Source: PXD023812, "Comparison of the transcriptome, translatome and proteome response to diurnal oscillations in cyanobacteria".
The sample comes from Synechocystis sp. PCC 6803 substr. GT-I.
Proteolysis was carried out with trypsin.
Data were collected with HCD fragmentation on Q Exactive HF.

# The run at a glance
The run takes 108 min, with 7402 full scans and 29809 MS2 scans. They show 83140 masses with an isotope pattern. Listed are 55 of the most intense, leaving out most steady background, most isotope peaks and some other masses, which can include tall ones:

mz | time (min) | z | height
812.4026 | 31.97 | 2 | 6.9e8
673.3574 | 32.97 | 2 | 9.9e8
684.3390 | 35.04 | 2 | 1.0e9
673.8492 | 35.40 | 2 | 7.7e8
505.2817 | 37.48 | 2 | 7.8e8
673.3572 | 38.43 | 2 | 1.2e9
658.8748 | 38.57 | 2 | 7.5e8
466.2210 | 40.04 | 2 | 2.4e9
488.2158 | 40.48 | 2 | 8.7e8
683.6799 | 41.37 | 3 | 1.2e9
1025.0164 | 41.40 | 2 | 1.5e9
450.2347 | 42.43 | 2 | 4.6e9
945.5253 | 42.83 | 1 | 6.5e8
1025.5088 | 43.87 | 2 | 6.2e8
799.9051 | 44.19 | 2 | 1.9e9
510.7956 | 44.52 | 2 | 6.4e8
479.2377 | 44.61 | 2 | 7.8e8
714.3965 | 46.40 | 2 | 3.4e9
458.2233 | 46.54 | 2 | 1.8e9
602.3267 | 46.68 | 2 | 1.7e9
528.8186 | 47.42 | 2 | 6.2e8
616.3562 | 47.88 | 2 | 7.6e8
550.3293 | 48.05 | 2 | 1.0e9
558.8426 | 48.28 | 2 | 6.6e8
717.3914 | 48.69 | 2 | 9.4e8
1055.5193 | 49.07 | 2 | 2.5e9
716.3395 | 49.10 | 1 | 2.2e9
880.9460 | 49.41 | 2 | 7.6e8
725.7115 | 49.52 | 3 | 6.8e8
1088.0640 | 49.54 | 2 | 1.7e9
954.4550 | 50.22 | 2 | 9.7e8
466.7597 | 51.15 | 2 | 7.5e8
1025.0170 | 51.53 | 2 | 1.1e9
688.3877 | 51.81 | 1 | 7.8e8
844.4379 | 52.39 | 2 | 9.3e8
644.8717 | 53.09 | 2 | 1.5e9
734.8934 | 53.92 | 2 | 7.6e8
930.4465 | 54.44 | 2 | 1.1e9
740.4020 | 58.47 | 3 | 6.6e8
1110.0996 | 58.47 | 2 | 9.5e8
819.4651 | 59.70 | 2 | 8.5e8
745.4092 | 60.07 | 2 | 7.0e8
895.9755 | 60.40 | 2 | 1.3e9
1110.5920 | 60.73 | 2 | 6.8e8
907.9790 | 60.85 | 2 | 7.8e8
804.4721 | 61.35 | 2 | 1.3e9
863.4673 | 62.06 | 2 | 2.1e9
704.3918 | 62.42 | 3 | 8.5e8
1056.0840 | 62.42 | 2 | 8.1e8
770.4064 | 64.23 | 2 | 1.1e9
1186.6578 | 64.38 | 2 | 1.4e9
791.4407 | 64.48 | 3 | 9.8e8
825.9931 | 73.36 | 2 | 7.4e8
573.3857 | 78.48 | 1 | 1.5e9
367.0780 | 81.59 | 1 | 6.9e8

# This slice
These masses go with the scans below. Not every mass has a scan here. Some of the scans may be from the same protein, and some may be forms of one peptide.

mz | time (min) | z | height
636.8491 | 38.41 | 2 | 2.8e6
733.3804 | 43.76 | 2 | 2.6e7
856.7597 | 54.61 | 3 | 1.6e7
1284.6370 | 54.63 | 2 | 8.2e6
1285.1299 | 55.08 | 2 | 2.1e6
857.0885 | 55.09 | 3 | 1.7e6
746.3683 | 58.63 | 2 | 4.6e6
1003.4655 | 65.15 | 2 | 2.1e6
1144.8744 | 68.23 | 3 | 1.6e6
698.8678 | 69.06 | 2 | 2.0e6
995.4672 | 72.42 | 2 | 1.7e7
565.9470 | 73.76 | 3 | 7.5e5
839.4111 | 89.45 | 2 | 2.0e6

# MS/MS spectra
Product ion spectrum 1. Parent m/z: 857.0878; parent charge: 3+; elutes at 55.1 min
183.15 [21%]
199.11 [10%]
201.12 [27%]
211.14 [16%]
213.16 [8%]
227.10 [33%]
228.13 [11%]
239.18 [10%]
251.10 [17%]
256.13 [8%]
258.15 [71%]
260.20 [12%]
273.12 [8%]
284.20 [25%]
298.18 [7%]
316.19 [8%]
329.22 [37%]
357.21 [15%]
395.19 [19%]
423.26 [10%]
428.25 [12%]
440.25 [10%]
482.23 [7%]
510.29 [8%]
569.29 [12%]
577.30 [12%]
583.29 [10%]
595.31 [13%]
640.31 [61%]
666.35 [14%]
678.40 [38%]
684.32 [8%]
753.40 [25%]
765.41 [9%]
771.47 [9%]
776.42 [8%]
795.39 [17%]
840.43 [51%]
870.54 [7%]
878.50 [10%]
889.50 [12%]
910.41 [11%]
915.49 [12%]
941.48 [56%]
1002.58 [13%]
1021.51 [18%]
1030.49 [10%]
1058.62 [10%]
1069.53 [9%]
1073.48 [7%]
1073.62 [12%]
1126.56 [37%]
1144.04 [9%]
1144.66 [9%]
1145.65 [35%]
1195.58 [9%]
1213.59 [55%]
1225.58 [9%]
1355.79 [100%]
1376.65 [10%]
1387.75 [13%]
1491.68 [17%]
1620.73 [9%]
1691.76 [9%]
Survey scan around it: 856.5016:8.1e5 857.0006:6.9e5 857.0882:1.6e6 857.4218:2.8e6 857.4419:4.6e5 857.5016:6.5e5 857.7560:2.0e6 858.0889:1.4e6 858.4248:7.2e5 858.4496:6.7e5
Candidate: AVLPEPASLAEN(deam)YSGQTSIGC(cam)YIK 0.98
Peak identities: 256.13 is internal PAS, 258.15 is internal SIG, 260.20 is y2, 273.12 is internal SGQ, 284.20 is b3, 395.19 is internal PEPA, 423.26 is y3, 440.25 is internal PASLA, 482.23 is internal PEPAS, 510.29 is b5, 569.29 is internal PASLAE, 583.29 is y4, 595.31 is internal PEPASL, 640.31 is y5, 753.40 is y6, 765.41 is b8, 840.43 is y7, 878.50 is b9, 941.48 is y8, 1030.49 is y19++, 1069.53 is y9, 1126.56 is y10, 1195.58 is y11-H2O, 1213.59 is y11, 1376.65 is y12, 1491.68 is y13, 1620.73 is y14, 1691.76 is y15

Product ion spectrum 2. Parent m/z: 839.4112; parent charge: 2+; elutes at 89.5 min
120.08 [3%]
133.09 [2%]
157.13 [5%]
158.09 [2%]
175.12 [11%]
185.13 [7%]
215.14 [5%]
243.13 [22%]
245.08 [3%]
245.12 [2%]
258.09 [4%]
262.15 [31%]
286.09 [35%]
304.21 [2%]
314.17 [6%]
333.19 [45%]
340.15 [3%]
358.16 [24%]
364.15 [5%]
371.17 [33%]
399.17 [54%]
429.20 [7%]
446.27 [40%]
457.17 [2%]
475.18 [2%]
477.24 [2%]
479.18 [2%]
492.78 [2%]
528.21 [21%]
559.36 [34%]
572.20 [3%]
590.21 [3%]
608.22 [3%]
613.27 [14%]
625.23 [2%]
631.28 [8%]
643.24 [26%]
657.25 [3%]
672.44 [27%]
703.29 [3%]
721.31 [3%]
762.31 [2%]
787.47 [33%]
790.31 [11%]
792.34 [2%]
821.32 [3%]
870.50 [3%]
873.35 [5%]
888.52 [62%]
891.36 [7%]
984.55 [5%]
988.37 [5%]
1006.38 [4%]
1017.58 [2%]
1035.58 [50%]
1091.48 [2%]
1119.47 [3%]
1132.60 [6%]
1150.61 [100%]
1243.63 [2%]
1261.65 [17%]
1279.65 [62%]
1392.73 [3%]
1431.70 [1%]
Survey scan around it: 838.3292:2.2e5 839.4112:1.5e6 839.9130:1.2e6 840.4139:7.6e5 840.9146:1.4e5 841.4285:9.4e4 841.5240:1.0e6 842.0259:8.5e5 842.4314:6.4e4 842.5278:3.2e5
Candidate: C(pyrocam)AALEDFTDILLASR 0.70
Peak identities: 120.08 is imm(F), 157.13 is internal AL-CO, 158.09 is y1-NH3, 175.12 is y1, 185.13 is internal AL, 215.14 is internal LE-CO, 243.13 is internal LE, 245.08 is internal ED, 245.12 is y2-NH3, 258.09 is a3, 262.15 is y2, 286.09 is b3, 314.17 is internal ALE, 333.19 is y3, 340.15 is internal LED-H2O, 358.16 is internal LED, 364.15 is internal DFT, 371.17 is a4, 399.17 is b4, 429.20 is internal ALED, 446.27 is y4, 477.24 is internal FTDI, 479.18 is internal DFTD, 528.21 is b5, 559.36 is y5, 625.23 is b6-H2O, 643.24 is b6, 672.44 is y6, 762.31 is a7, 787.47 is y7, 790.31 is b7, 870.50 is y8-H2O, 873.35 is b8-H2O, 888.52 is y8, 891.36 is b8, 988.37 is b9-H2O, 1006.38 is b9, 1017.58 is y9-H2O, 1035.58 is y9, 1091.48 is a10, 1119.47 is b10, 1132.60 is y10-H2O, 1150.61 is y10, 1261.65 is y11-H2O, 1279.65 is y11, 1392.73 is y12

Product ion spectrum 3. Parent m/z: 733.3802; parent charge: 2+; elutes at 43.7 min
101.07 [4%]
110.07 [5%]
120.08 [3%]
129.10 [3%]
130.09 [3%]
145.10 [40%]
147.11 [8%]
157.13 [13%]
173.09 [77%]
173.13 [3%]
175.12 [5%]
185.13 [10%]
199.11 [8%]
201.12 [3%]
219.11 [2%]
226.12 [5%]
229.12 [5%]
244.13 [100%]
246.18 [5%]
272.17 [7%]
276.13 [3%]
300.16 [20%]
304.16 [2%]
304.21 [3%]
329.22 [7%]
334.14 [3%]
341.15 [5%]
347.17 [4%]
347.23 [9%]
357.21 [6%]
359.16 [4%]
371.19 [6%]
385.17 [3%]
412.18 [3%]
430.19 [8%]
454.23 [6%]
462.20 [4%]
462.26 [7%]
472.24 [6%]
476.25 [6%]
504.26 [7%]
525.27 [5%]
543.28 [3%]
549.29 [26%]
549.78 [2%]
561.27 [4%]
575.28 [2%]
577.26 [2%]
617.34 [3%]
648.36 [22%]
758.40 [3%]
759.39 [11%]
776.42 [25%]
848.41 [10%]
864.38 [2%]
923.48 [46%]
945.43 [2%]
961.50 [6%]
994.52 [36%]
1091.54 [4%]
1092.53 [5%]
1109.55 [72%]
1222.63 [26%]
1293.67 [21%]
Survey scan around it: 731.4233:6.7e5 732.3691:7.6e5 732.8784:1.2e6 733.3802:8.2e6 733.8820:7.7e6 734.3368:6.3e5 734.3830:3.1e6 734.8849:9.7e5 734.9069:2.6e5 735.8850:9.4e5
Candidate: TAALDAFQVSDTVK 0.99
Peak identities: 101.07 is imm(Q), 120.08 is imm(F), 129.10 is y1-H2O, 130.09 is y1-NH3, 145.10 is a2, 147.11 is y1, 157.13 is internal AL-CO, 173.09 is b2, 173.13 is internal TV-CO, 185.13 is internal AL, 201.12 is internal TV, 219.11 is internal AF, 226.12 is b3-H2O, 229.12 is internal LD, 244.13 is b3, 246.18 is y2, 276.13 is internal FQ, 300.16 is internal ALD, 329.22 is y3-H2O, 334.14 is internal DAF, 347.17 is internal AFQ, 347.23 is y3, 357.21 is b4, 371.19 is internal AALD, 430.19 is internal QVSD, 454.23 is b5-H2O, 462.20 is internal DAFQ, 462.26 is y4, 472.24 is b5, 525.27 is b6-H2O, 543.28 is b6, 549.29 is y5, 648.36 is y6, 758.40 is y7-H2O, 759.39 is y7-NH3, 776.42 is y7, 923.48 is y8, 994.52 is y9, 1091.54 is y10-H2O, 1092.53 is y10-NH3, 1109.55 is y10, 1222.63 is y11, 1293.67 is y12

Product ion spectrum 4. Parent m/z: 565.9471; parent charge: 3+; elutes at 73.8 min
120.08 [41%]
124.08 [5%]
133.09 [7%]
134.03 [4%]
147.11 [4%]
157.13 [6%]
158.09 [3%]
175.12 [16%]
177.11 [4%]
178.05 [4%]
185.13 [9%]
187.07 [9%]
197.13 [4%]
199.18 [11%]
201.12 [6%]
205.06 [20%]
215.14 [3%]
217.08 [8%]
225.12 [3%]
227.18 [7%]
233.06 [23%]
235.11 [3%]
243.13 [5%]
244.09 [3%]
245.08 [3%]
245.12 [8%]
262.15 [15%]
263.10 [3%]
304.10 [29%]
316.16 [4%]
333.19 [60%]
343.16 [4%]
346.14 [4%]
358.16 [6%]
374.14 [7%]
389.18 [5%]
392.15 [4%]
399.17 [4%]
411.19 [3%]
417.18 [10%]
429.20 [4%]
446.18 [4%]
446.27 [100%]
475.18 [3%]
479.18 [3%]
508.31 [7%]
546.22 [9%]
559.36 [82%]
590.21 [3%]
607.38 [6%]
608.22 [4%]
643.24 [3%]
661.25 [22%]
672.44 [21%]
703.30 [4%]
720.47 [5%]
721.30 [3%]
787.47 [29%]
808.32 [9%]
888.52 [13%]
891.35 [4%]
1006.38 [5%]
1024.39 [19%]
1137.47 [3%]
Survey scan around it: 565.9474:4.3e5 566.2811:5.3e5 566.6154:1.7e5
Candidate: C(cam)AALEDFTDILLASR as its M+1 isotope 0.90
Peak identities: 120.08 is imm(F), 157.13 is internal AL-CO, 158.09 is y1-NH3, 175.12 is y1, 185.13 is internal AL, 199.18 is internal IL-CO, 215.14 is internal LE-CO, 217.08 is internal TD, 225.12 is internal LE-H2O, 227.18 is internal IL, 235.11 is internal DF-CO, 243.13 is internal LE, 245.08 is internal ED, 245.12 is y2-NH3, 262.15 is y2, 263.10 is internal DF, 316.16 is y3-NH3, 333.19 is y3, 358.16 is internal LED, 374.14 is internal EDF-H2O, 392.15 is internal EDF, 429.20 is internal ALED, 446.27 is y4, 479.18 is internal DFTD, 559.36 is y5, 672.44 is y6, 787.47 is y7, 888.52 is y8

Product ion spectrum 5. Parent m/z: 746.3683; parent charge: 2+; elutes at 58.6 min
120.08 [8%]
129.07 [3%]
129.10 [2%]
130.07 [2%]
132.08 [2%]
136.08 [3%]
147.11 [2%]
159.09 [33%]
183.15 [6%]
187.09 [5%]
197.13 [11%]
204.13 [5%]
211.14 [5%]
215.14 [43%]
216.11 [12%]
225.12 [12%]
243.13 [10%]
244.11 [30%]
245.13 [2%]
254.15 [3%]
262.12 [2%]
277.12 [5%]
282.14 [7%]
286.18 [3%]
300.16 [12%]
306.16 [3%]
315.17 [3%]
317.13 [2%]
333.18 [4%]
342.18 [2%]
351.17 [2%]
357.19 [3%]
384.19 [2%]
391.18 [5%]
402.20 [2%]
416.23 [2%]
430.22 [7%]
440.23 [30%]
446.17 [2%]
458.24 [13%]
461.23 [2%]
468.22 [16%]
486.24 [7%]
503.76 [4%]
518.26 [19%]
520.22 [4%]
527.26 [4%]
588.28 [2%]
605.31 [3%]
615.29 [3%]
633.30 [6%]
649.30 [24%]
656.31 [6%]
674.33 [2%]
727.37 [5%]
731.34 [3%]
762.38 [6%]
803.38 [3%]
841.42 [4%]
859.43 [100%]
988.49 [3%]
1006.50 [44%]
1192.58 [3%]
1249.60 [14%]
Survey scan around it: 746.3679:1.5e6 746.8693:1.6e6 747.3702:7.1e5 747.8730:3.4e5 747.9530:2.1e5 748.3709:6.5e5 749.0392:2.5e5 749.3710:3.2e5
Candidate: EIGWFPIMGQEGK 0.99
Peak identities: 120.08 is imm(F), 129.10 is y1-H2O, 147.11 is y1, 159.09 is imm(W), 183.15 is internal PI-CO, 204.13 is y2, 211.14 is internal PI, 215.14 is a2, 216.11 is internal GW-CO, 225.12 is b2-H2O, 243.13 is b2, 244.11 is internal GW, 245.13 is internal FP, 282.14 is b3-H2O, 300.16 is b3, 315.17 is y3-H2O, 317.13 is internal MGQ, 333.18 is y3, 342.18 is internal PIM, 357.19 is internal IGW, 391.18 is internal GWF, 430.22 is y8++, 446.17 is internal MGQE, 458.24 is a4, 461.23 is y4, 468.22 is b4-H2O, 486.24 is b4, 503.76 is y9++, 518.26 is y5, 527.26 is internal PIMGQ, 588.28 is y10-NH3++, 605.31 is a5, 615.29 is b5-H2O, 633.30 is b5, 649.30 is y6, 656.31 is internal PIMGQE, 762.38 is y7, 841.42 is y8-H2O, 859.43 is y8, 988.49 is y9-H2O, 1006.50 is y9, 1192.58 is y10, 1249.60 is y11

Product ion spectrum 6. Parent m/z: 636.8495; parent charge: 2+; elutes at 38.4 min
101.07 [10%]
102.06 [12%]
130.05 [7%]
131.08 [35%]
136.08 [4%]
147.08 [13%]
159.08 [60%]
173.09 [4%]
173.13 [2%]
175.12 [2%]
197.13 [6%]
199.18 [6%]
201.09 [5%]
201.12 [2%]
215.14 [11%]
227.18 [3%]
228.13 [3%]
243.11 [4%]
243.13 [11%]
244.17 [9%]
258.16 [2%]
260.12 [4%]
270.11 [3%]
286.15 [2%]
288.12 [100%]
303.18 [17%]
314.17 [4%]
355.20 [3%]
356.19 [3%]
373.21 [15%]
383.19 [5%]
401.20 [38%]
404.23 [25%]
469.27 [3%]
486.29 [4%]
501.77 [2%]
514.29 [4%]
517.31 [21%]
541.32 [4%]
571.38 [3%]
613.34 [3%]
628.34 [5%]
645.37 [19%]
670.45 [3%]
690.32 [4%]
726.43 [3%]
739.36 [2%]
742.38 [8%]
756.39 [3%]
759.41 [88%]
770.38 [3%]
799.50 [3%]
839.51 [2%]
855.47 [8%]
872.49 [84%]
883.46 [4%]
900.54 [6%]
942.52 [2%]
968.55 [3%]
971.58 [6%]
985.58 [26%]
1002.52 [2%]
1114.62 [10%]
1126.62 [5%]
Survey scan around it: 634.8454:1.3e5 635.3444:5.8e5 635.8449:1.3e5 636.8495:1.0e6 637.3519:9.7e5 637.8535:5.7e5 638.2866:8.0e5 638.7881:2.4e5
Candidate: SAEIINQLTRQ 0.99
Peak identities: 101.07 is imm(Q), 102.06 is imm(E), 130.05 is y1-NH3, 131.08 is a2, 147.08 is y1, 159.08 is b2, 173.09 is internal AE-CO, 197.13 is internal LT-H2O, 199.18 is internal II-CO, 201.09 is internal AE, 215.14 is internal LT, 227.18 is internal II, 228.13 is internal IN, 243.11 is internal NQ, 243.13 is internal EI, 258.16 is internal TR, 260.12 is a3, 270.11 is b3-H2O, 286.15 is y2-NH3, 288.12 is b3, 303.18 is y2, 314.17 is internal AEI, 356.19 is internal INQ, 373.21 is a4, 383.19 is b4-H2O, 401.20 is b4, 404.23 is y3, 486.29 is a5, 514.29 is b5, 517.31 is y4, 645.37 is y5, 739.36 is b7-NH3, 742.38 is y6-NH3, 756.39 is b7, 759.41 is y6, 855.47 is y7-NH3, 872.49 is y7, 968.55 is y8-NH3, 985.58 is y8, 1114.62 is y9, 1126.62 is b10
Likely co-fragmented peptide: SSQATEVLTLPK/2 at m/z 637.35, with 244.17 is y2, 571.38 is y5, 670.45 is y6, 799.50 is y7, 900.54 is y8, 971.58 is y9

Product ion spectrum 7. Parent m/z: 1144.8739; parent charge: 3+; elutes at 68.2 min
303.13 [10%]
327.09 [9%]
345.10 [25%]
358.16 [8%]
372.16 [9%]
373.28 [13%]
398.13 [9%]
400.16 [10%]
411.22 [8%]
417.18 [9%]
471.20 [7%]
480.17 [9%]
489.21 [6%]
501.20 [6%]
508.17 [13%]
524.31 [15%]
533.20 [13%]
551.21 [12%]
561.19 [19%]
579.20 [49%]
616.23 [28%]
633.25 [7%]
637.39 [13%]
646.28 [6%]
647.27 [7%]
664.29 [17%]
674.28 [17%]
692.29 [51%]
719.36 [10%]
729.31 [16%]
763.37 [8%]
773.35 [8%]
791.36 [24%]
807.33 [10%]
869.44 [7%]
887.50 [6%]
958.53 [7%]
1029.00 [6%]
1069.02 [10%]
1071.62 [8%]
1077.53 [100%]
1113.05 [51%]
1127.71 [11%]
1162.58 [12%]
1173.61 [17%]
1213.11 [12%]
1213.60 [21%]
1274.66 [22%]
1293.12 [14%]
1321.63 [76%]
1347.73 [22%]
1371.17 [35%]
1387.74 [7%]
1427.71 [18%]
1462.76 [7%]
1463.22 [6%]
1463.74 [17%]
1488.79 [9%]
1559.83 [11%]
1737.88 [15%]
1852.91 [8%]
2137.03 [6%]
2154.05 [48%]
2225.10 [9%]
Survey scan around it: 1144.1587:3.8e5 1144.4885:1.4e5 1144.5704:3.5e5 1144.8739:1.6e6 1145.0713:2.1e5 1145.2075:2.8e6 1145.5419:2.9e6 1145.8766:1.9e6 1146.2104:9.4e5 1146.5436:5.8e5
Candidate: N(deam)GGDYALVGC(cam)TVAPGFDFQDFELANREDLLK 0.98
Peak identities: 327.09 is b4-H2O, 345.10 is b4, 358.16 is internal EDL, 373.28 is y3, 417.18 is internal PGFD, 480.17 is a5, 508.17 is b5, 551.21 is a6, 561.19 is b6-H2O, 579.20 is b6, 664.29 is a7, 674.28 is b7-H2O, 692.29 is b7, 763.37 is a8, 773.35 is b8-H2O, 791.36 is b8, 869.44 is y14++, 887.50 is y7, 958.53 is y8, 1029.00 is y17++, 1069.02 is y18-NH3++, 1071.62 is y9, 1077.53 is y18++, 1113.05 is y19++, 1162.58 is y20++, 1213.11 is y21++, 1213.60 is y21++ M+1, 1293.12 is y22++, 1321.63 is y23++, 1347.73 is y11, 1371.17 is y24++, 1427.71 is y25++, 1462.76 is y12, 1463.22 is y26++, 1737.88 is y14, 1852.91 is y15, 2137.03 is y18-NH3, 2154.05 is y18, 2225.10 is y19

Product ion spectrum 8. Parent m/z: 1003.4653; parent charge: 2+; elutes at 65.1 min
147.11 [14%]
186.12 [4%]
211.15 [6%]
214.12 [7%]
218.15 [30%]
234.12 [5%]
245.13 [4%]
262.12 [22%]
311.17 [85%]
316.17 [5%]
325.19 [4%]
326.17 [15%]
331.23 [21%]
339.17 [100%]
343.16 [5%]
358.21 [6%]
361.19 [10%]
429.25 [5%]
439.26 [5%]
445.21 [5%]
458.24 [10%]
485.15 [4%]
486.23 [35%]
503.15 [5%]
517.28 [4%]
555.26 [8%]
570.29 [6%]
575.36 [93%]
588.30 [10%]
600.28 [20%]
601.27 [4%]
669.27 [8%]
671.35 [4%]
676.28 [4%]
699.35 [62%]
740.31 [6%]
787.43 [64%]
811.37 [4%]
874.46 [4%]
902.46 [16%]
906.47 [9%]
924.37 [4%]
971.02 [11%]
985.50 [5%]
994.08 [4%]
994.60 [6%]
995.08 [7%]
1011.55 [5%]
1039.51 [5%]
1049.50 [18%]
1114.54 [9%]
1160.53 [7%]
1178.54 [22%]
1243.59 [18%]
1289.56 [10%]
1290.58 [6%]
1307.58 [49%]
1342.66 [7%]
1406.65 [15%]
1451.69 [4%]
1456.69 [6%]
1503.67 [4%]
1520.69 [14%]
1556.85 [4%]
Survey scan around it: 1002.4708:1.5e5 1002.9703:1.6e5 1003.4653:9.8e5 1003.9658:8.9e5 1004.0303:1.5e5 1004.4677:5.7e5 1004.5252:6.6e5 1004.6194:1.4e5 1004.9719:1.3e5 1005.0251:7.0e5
Candidate: (pyro)-QAGVFNVEEM(ox)DPDPFLAK 0.99
Peak identities: 147.11 is y1, 186.12 is internal NV-CO, 214.12 is internal NV, 218.15 is y2, 234.12 is internal FN-CO, 245.13 is internal PF, 262.12 is internal FN, 311.17 is a4, 331.23 is y3, 339.17 is b4, 343.16 is internal NVE, 358.21 is internal PFL, 361.19 is internal VFN, 429.25 is internal PFLA, 458.24 is a5, 486.23 is b5, 570.29 is internal PDPFL, 575.36 is y5, 600.28 is b6, 671.35 is a7, 699.35 is b7, 787.43 is y7, 811.37 is b8-NH3, 902.46 is y8, 985.50 is y9-CH4SO, 1049.50 is y9, 1114.54 is y10-CH4SO, 1160.53 is y10-H2O, 1178.54 is y10, 1243.59 is y11-CH4SO, 1307.58 is y11, 1406.65 is y12, 1456.69 is y13-CH4SO, 1503.67 is y13-NH3, 1520.69 is y13

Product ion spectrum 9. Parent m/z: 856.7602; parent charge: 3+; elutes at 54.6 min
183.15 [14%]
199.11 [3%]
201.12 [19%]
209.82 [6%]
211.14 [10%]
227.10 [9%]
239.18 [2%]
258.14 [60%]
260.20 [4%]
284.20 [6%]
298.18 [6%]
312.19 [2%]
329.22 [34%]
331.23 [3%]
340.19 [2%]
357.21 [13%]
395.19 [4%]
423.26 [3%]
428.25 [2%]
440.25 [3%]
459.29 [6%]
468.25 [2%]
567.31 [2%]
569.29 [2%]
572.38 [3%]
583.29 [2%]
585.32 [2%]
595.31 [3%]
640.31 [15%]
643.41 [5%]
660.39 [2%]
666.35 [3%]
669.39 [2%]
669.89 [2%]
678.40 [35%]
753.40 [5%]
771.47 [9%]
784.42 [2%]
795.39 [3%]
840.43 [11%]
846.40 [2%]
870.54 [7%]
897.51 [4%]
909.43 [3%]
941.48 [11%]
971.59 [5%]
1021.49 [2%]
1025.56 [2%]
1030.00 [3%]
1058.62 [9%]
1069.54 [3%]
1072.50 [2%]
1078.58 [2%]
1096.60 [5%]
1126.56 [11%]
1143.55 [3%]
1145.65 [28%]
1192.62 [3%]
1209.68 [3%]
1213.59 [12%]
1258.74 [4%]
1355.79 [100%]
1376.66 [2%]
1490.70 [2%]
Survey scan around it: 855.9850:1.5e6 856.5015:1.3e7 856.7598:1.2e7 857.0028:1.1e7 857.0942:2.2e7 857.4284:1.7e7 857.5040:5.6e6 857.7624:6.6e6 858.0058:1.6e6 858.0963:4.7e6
Against scan 1, this peptide measures about 0.98 Da lighter. The peaks in common include scan 1's y5, y6, y7, y8, y9, y10, y11 and y12. Moved by the same mass, divided by the ion's charge: that scan's y13 to 1490.70, y19++ to 1030.00.
Candidate: AVLPEPASLAENYSGQTSIGC(cam)YIK 0.99
Peak identities: 260.20 is y2, 284.20 is b3, 423.26 is y3, 583.29 is y4, 640.31 is y5, 753.40 is y6, 840.43 is y7, 941.48 is y8, 1021.49 is y19-NH3++, 1030.00 is y19++, 1069.54 is y9, 1078.58 is b11, 1126.56 is y10, 1192.62 is b12, 1213.59 is y11, 1376.66 is y12, 1490.70 is y13

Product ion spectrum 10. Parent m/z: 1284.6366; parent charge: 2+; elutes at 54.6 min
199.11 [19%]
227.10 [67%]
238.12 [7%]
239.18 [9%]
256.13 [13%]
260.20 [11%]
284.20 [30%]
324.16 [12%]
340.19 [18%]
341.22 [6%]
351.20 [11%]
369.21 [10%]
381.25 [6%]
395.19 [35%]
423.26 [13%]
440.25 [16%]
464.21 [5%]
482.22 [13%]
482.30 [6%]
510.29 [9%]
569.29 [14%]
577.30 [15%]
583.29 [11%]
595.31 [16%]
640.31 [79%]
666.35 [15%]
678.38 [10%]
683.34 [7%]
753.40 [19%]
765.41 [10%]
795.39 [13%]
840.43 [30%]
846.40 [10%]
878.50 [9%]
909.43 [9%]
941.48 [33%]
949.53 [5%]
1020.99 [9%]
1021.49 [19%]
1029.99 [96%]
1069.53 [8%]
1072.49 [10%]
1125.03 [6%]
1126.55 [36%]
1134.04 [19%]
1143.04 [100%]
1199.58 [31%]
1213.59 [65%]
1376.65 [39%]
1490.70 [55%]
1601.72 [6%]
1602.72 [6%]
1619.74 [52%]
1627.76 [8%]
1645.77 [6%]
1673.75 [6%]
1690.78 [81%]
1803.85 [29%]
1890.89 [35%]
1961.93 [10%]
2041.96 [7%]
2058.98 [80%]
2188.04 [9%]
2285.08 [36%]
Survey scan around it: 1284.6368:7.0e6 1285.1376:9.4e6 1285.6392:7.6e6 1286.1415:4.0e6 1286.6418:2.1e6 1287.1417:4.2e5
The same neutral mass as scan 9, at another charge and at about the same time. Recurring here: scan 9's y7, y8, y9, y10, y11, y12, y13 and y19++.
Candidate: AVLPEPASLAENYSGQTSIGC(cam)YIK 0.99
Peak identities: 199.11 is internal PE-CO, 227.10 is internal PE, 238.12 is internal PAS-H2O, 256.13 is internal PAS, 260.20 is y2, 284.20 is b3, 324.16 is internal PEP, 340.19 is internal LPE, 369.21 is internal PASL, 381.25 is b4, 395.19 is internal PEPA, 423.26 is y3, 440.25 is internal PASLA, 482.22 is internal PEPAS, 482.30 is a5, 510.29 is b5, 569.29 is internal PASLAE, 583.29 is y4, 595.31 is internal PEPASL, 640.31 is y5, 678.38 is b7, 753.40 is y6, 765.41 is b8, 840.43 is y7, 878.50 is b9, 941.48 is y8, 949.53 is b10, 1020.99 is y19-H2O++, 1021.49 is y19-NH3++, 1029.99 is y19++, 1069.53 is y9, 1126.55 is y10, 1134.04 is y21-H2O++, 1143.04 is y21++, 1199.58 is y22++, 1213.59 is y11, 1376.65 is y12, 1490.70 is y13, 1601.72 is y14-H2O, 1602.72 is y14-NH3, 1619.74 is y14, 1673.75 is y15-NH3, 1690.78 is y15, 1803.85 is y16, 1890.89 is y17, 1961.93 is y18, 2041.96 is y19-NH3, 2058.98 is y19, 2188.04 is y20, 2285.08 is y21

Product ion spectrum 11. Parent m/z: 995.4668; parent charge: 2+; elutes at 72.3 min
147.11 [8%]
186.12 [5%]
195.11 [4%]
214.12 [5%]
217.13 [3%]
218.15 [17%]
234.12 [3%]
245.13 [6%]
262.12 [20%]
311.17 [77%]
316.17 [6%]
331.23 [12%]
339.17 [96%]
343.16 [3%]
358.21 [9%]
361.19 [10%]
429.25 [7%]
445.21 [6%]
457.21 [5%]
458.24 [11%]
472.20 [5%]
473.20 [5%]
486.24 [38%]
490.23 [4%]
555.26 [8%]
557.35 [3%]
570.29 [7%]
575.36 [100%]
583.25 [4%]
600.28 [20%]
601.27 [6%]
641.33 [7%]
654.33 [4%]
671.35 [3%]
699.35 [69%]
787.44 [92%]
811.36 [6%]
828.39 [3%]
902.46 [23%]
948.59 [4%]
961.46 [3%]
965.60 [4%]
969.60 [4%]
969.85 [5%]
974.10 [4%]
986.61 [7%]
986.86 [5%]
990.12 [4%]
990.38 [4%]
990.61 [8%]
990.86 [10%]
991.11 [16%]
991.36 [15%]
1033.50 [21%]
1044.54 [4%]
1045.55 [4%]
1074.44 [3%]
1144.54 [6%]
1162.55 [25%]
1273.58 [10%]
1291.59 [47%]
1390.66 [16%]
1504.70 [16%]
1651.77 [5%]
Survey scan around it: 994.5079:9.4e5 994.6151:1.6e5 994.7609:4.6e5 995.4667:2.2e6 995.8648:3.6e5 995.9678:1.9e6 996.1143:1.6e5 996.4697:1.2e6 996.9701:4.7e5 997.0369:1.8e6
Compared with scan 8, this peptide measures about 16.00 Da lighter. Recurring here: that scan's b6, b7, y1, y2, y3, y5, y7 and y8. Shifted by that mass: that scan's y9 to 1033.50, y10 to 1162.55, y11 to 1291.59, y12 to 1390.66, y13 to 1504.70.
Candidate: (pyro)-QAGVFNVEEMDPDPFLAK 0.99
Peak identities: 147.11 is y1, 186.12 is internal NV-CO, 214.12 is internal NV, 217.13 is internal PF-CO, 218.15 is y2, 234.12 is internal FN-CO, 245.13 is internal PF, 262.12 is internal FN, 311.17 is a4, 331.23 is y3, 339.17 is b4, 343.16 is internal NVE, 358.21 is internal PFL, 361.19 is internal VFN, 429.25 is internal PFLA, 457.21 is internal PDPF, 458.24 is a5, 472.20 is internal NVEE, 486.24 is b5, 490.23 is internal FNVE, 570.29 is internal PDPFL, 575.36 is y5, 583.25 is b6-NH3, 600.28 is b6, 641.33 is internal PDPFLA, 671.35 is a7, 699.35 is b7, 787.44 is y7, 811.36 is b8-NH3, 828.39 is b8, 902.46 is y8, 1033.50 is y9, 1144.54 is y10-H2O, 1162.55 is y10, 1273.58 is y11-H2O, 1291.59 is y11, 1390.66 is y12, 1504.70 is y13, 1651.77 is y14

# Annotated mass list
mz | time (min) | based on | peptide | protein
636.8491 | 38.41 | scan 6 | SAEIINQLTRQ | Sll1188 protein (P72845)
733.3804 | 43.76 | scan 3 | TAALDAFQVSDTVK | slr0049
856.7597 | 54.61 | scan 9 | AVLPEPASLAENYSGQTSIGC(cam)YIK | slr0049
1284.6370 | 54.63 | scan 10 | AVLPEPASLAENYSGQTSIGC(cam)YIK | slr0049
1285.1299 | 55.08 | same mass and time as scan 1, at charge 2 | AVLPEPASLAEN(deam)YSGQTSIGC(cam)YIK | slr0049
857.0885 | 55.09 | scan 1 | AVLPEPASLAEN(deam)YSGQTSIGC(cam)YIK | slr0049
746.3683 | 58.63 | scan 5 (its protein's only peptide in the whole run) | EIGWFPIMGQEGK | Slr0541 protein (Q55488) (rests on one peptide)
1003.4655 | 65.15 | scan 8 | (pyro)-QAGVFNVEEM(ox)DPDPFLAK | slr0049
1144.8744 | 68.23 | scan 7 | N(deam)GGDYALVGC(cam)TVAPGFDFQDFELANREDLLK | Sll1188 protein (P72845)
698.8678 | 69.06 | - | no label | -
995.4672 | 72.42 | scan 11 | (pyro)-QAGVFNVEEMDPDPFLAK | slr0049
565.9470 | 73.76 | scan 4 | C(cam)AALEDFTDILLASR as its M+1 isotope | slr0049
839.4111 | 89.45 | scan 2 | C(pyrocam)AALEDFTDILLASR (uncertain) | slr0049, if the peptide is right

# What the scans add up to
- Scans 1, 3, 4, 8, 9, 10 and 11: 4 peptides of Carboxyaminopropylagmatine dehydrogenase (slr0049, Q55131). These scans cover residues 20-34, 53-66, 286-309 and 361-378 of its 398 residues. Scan 2 may belong here too.
- Scans 6 and 7: 2 peptides of Sll1188 protein (sll1188, P72845). These scans cover residues 119-149 and 154-164 of its 164 residues.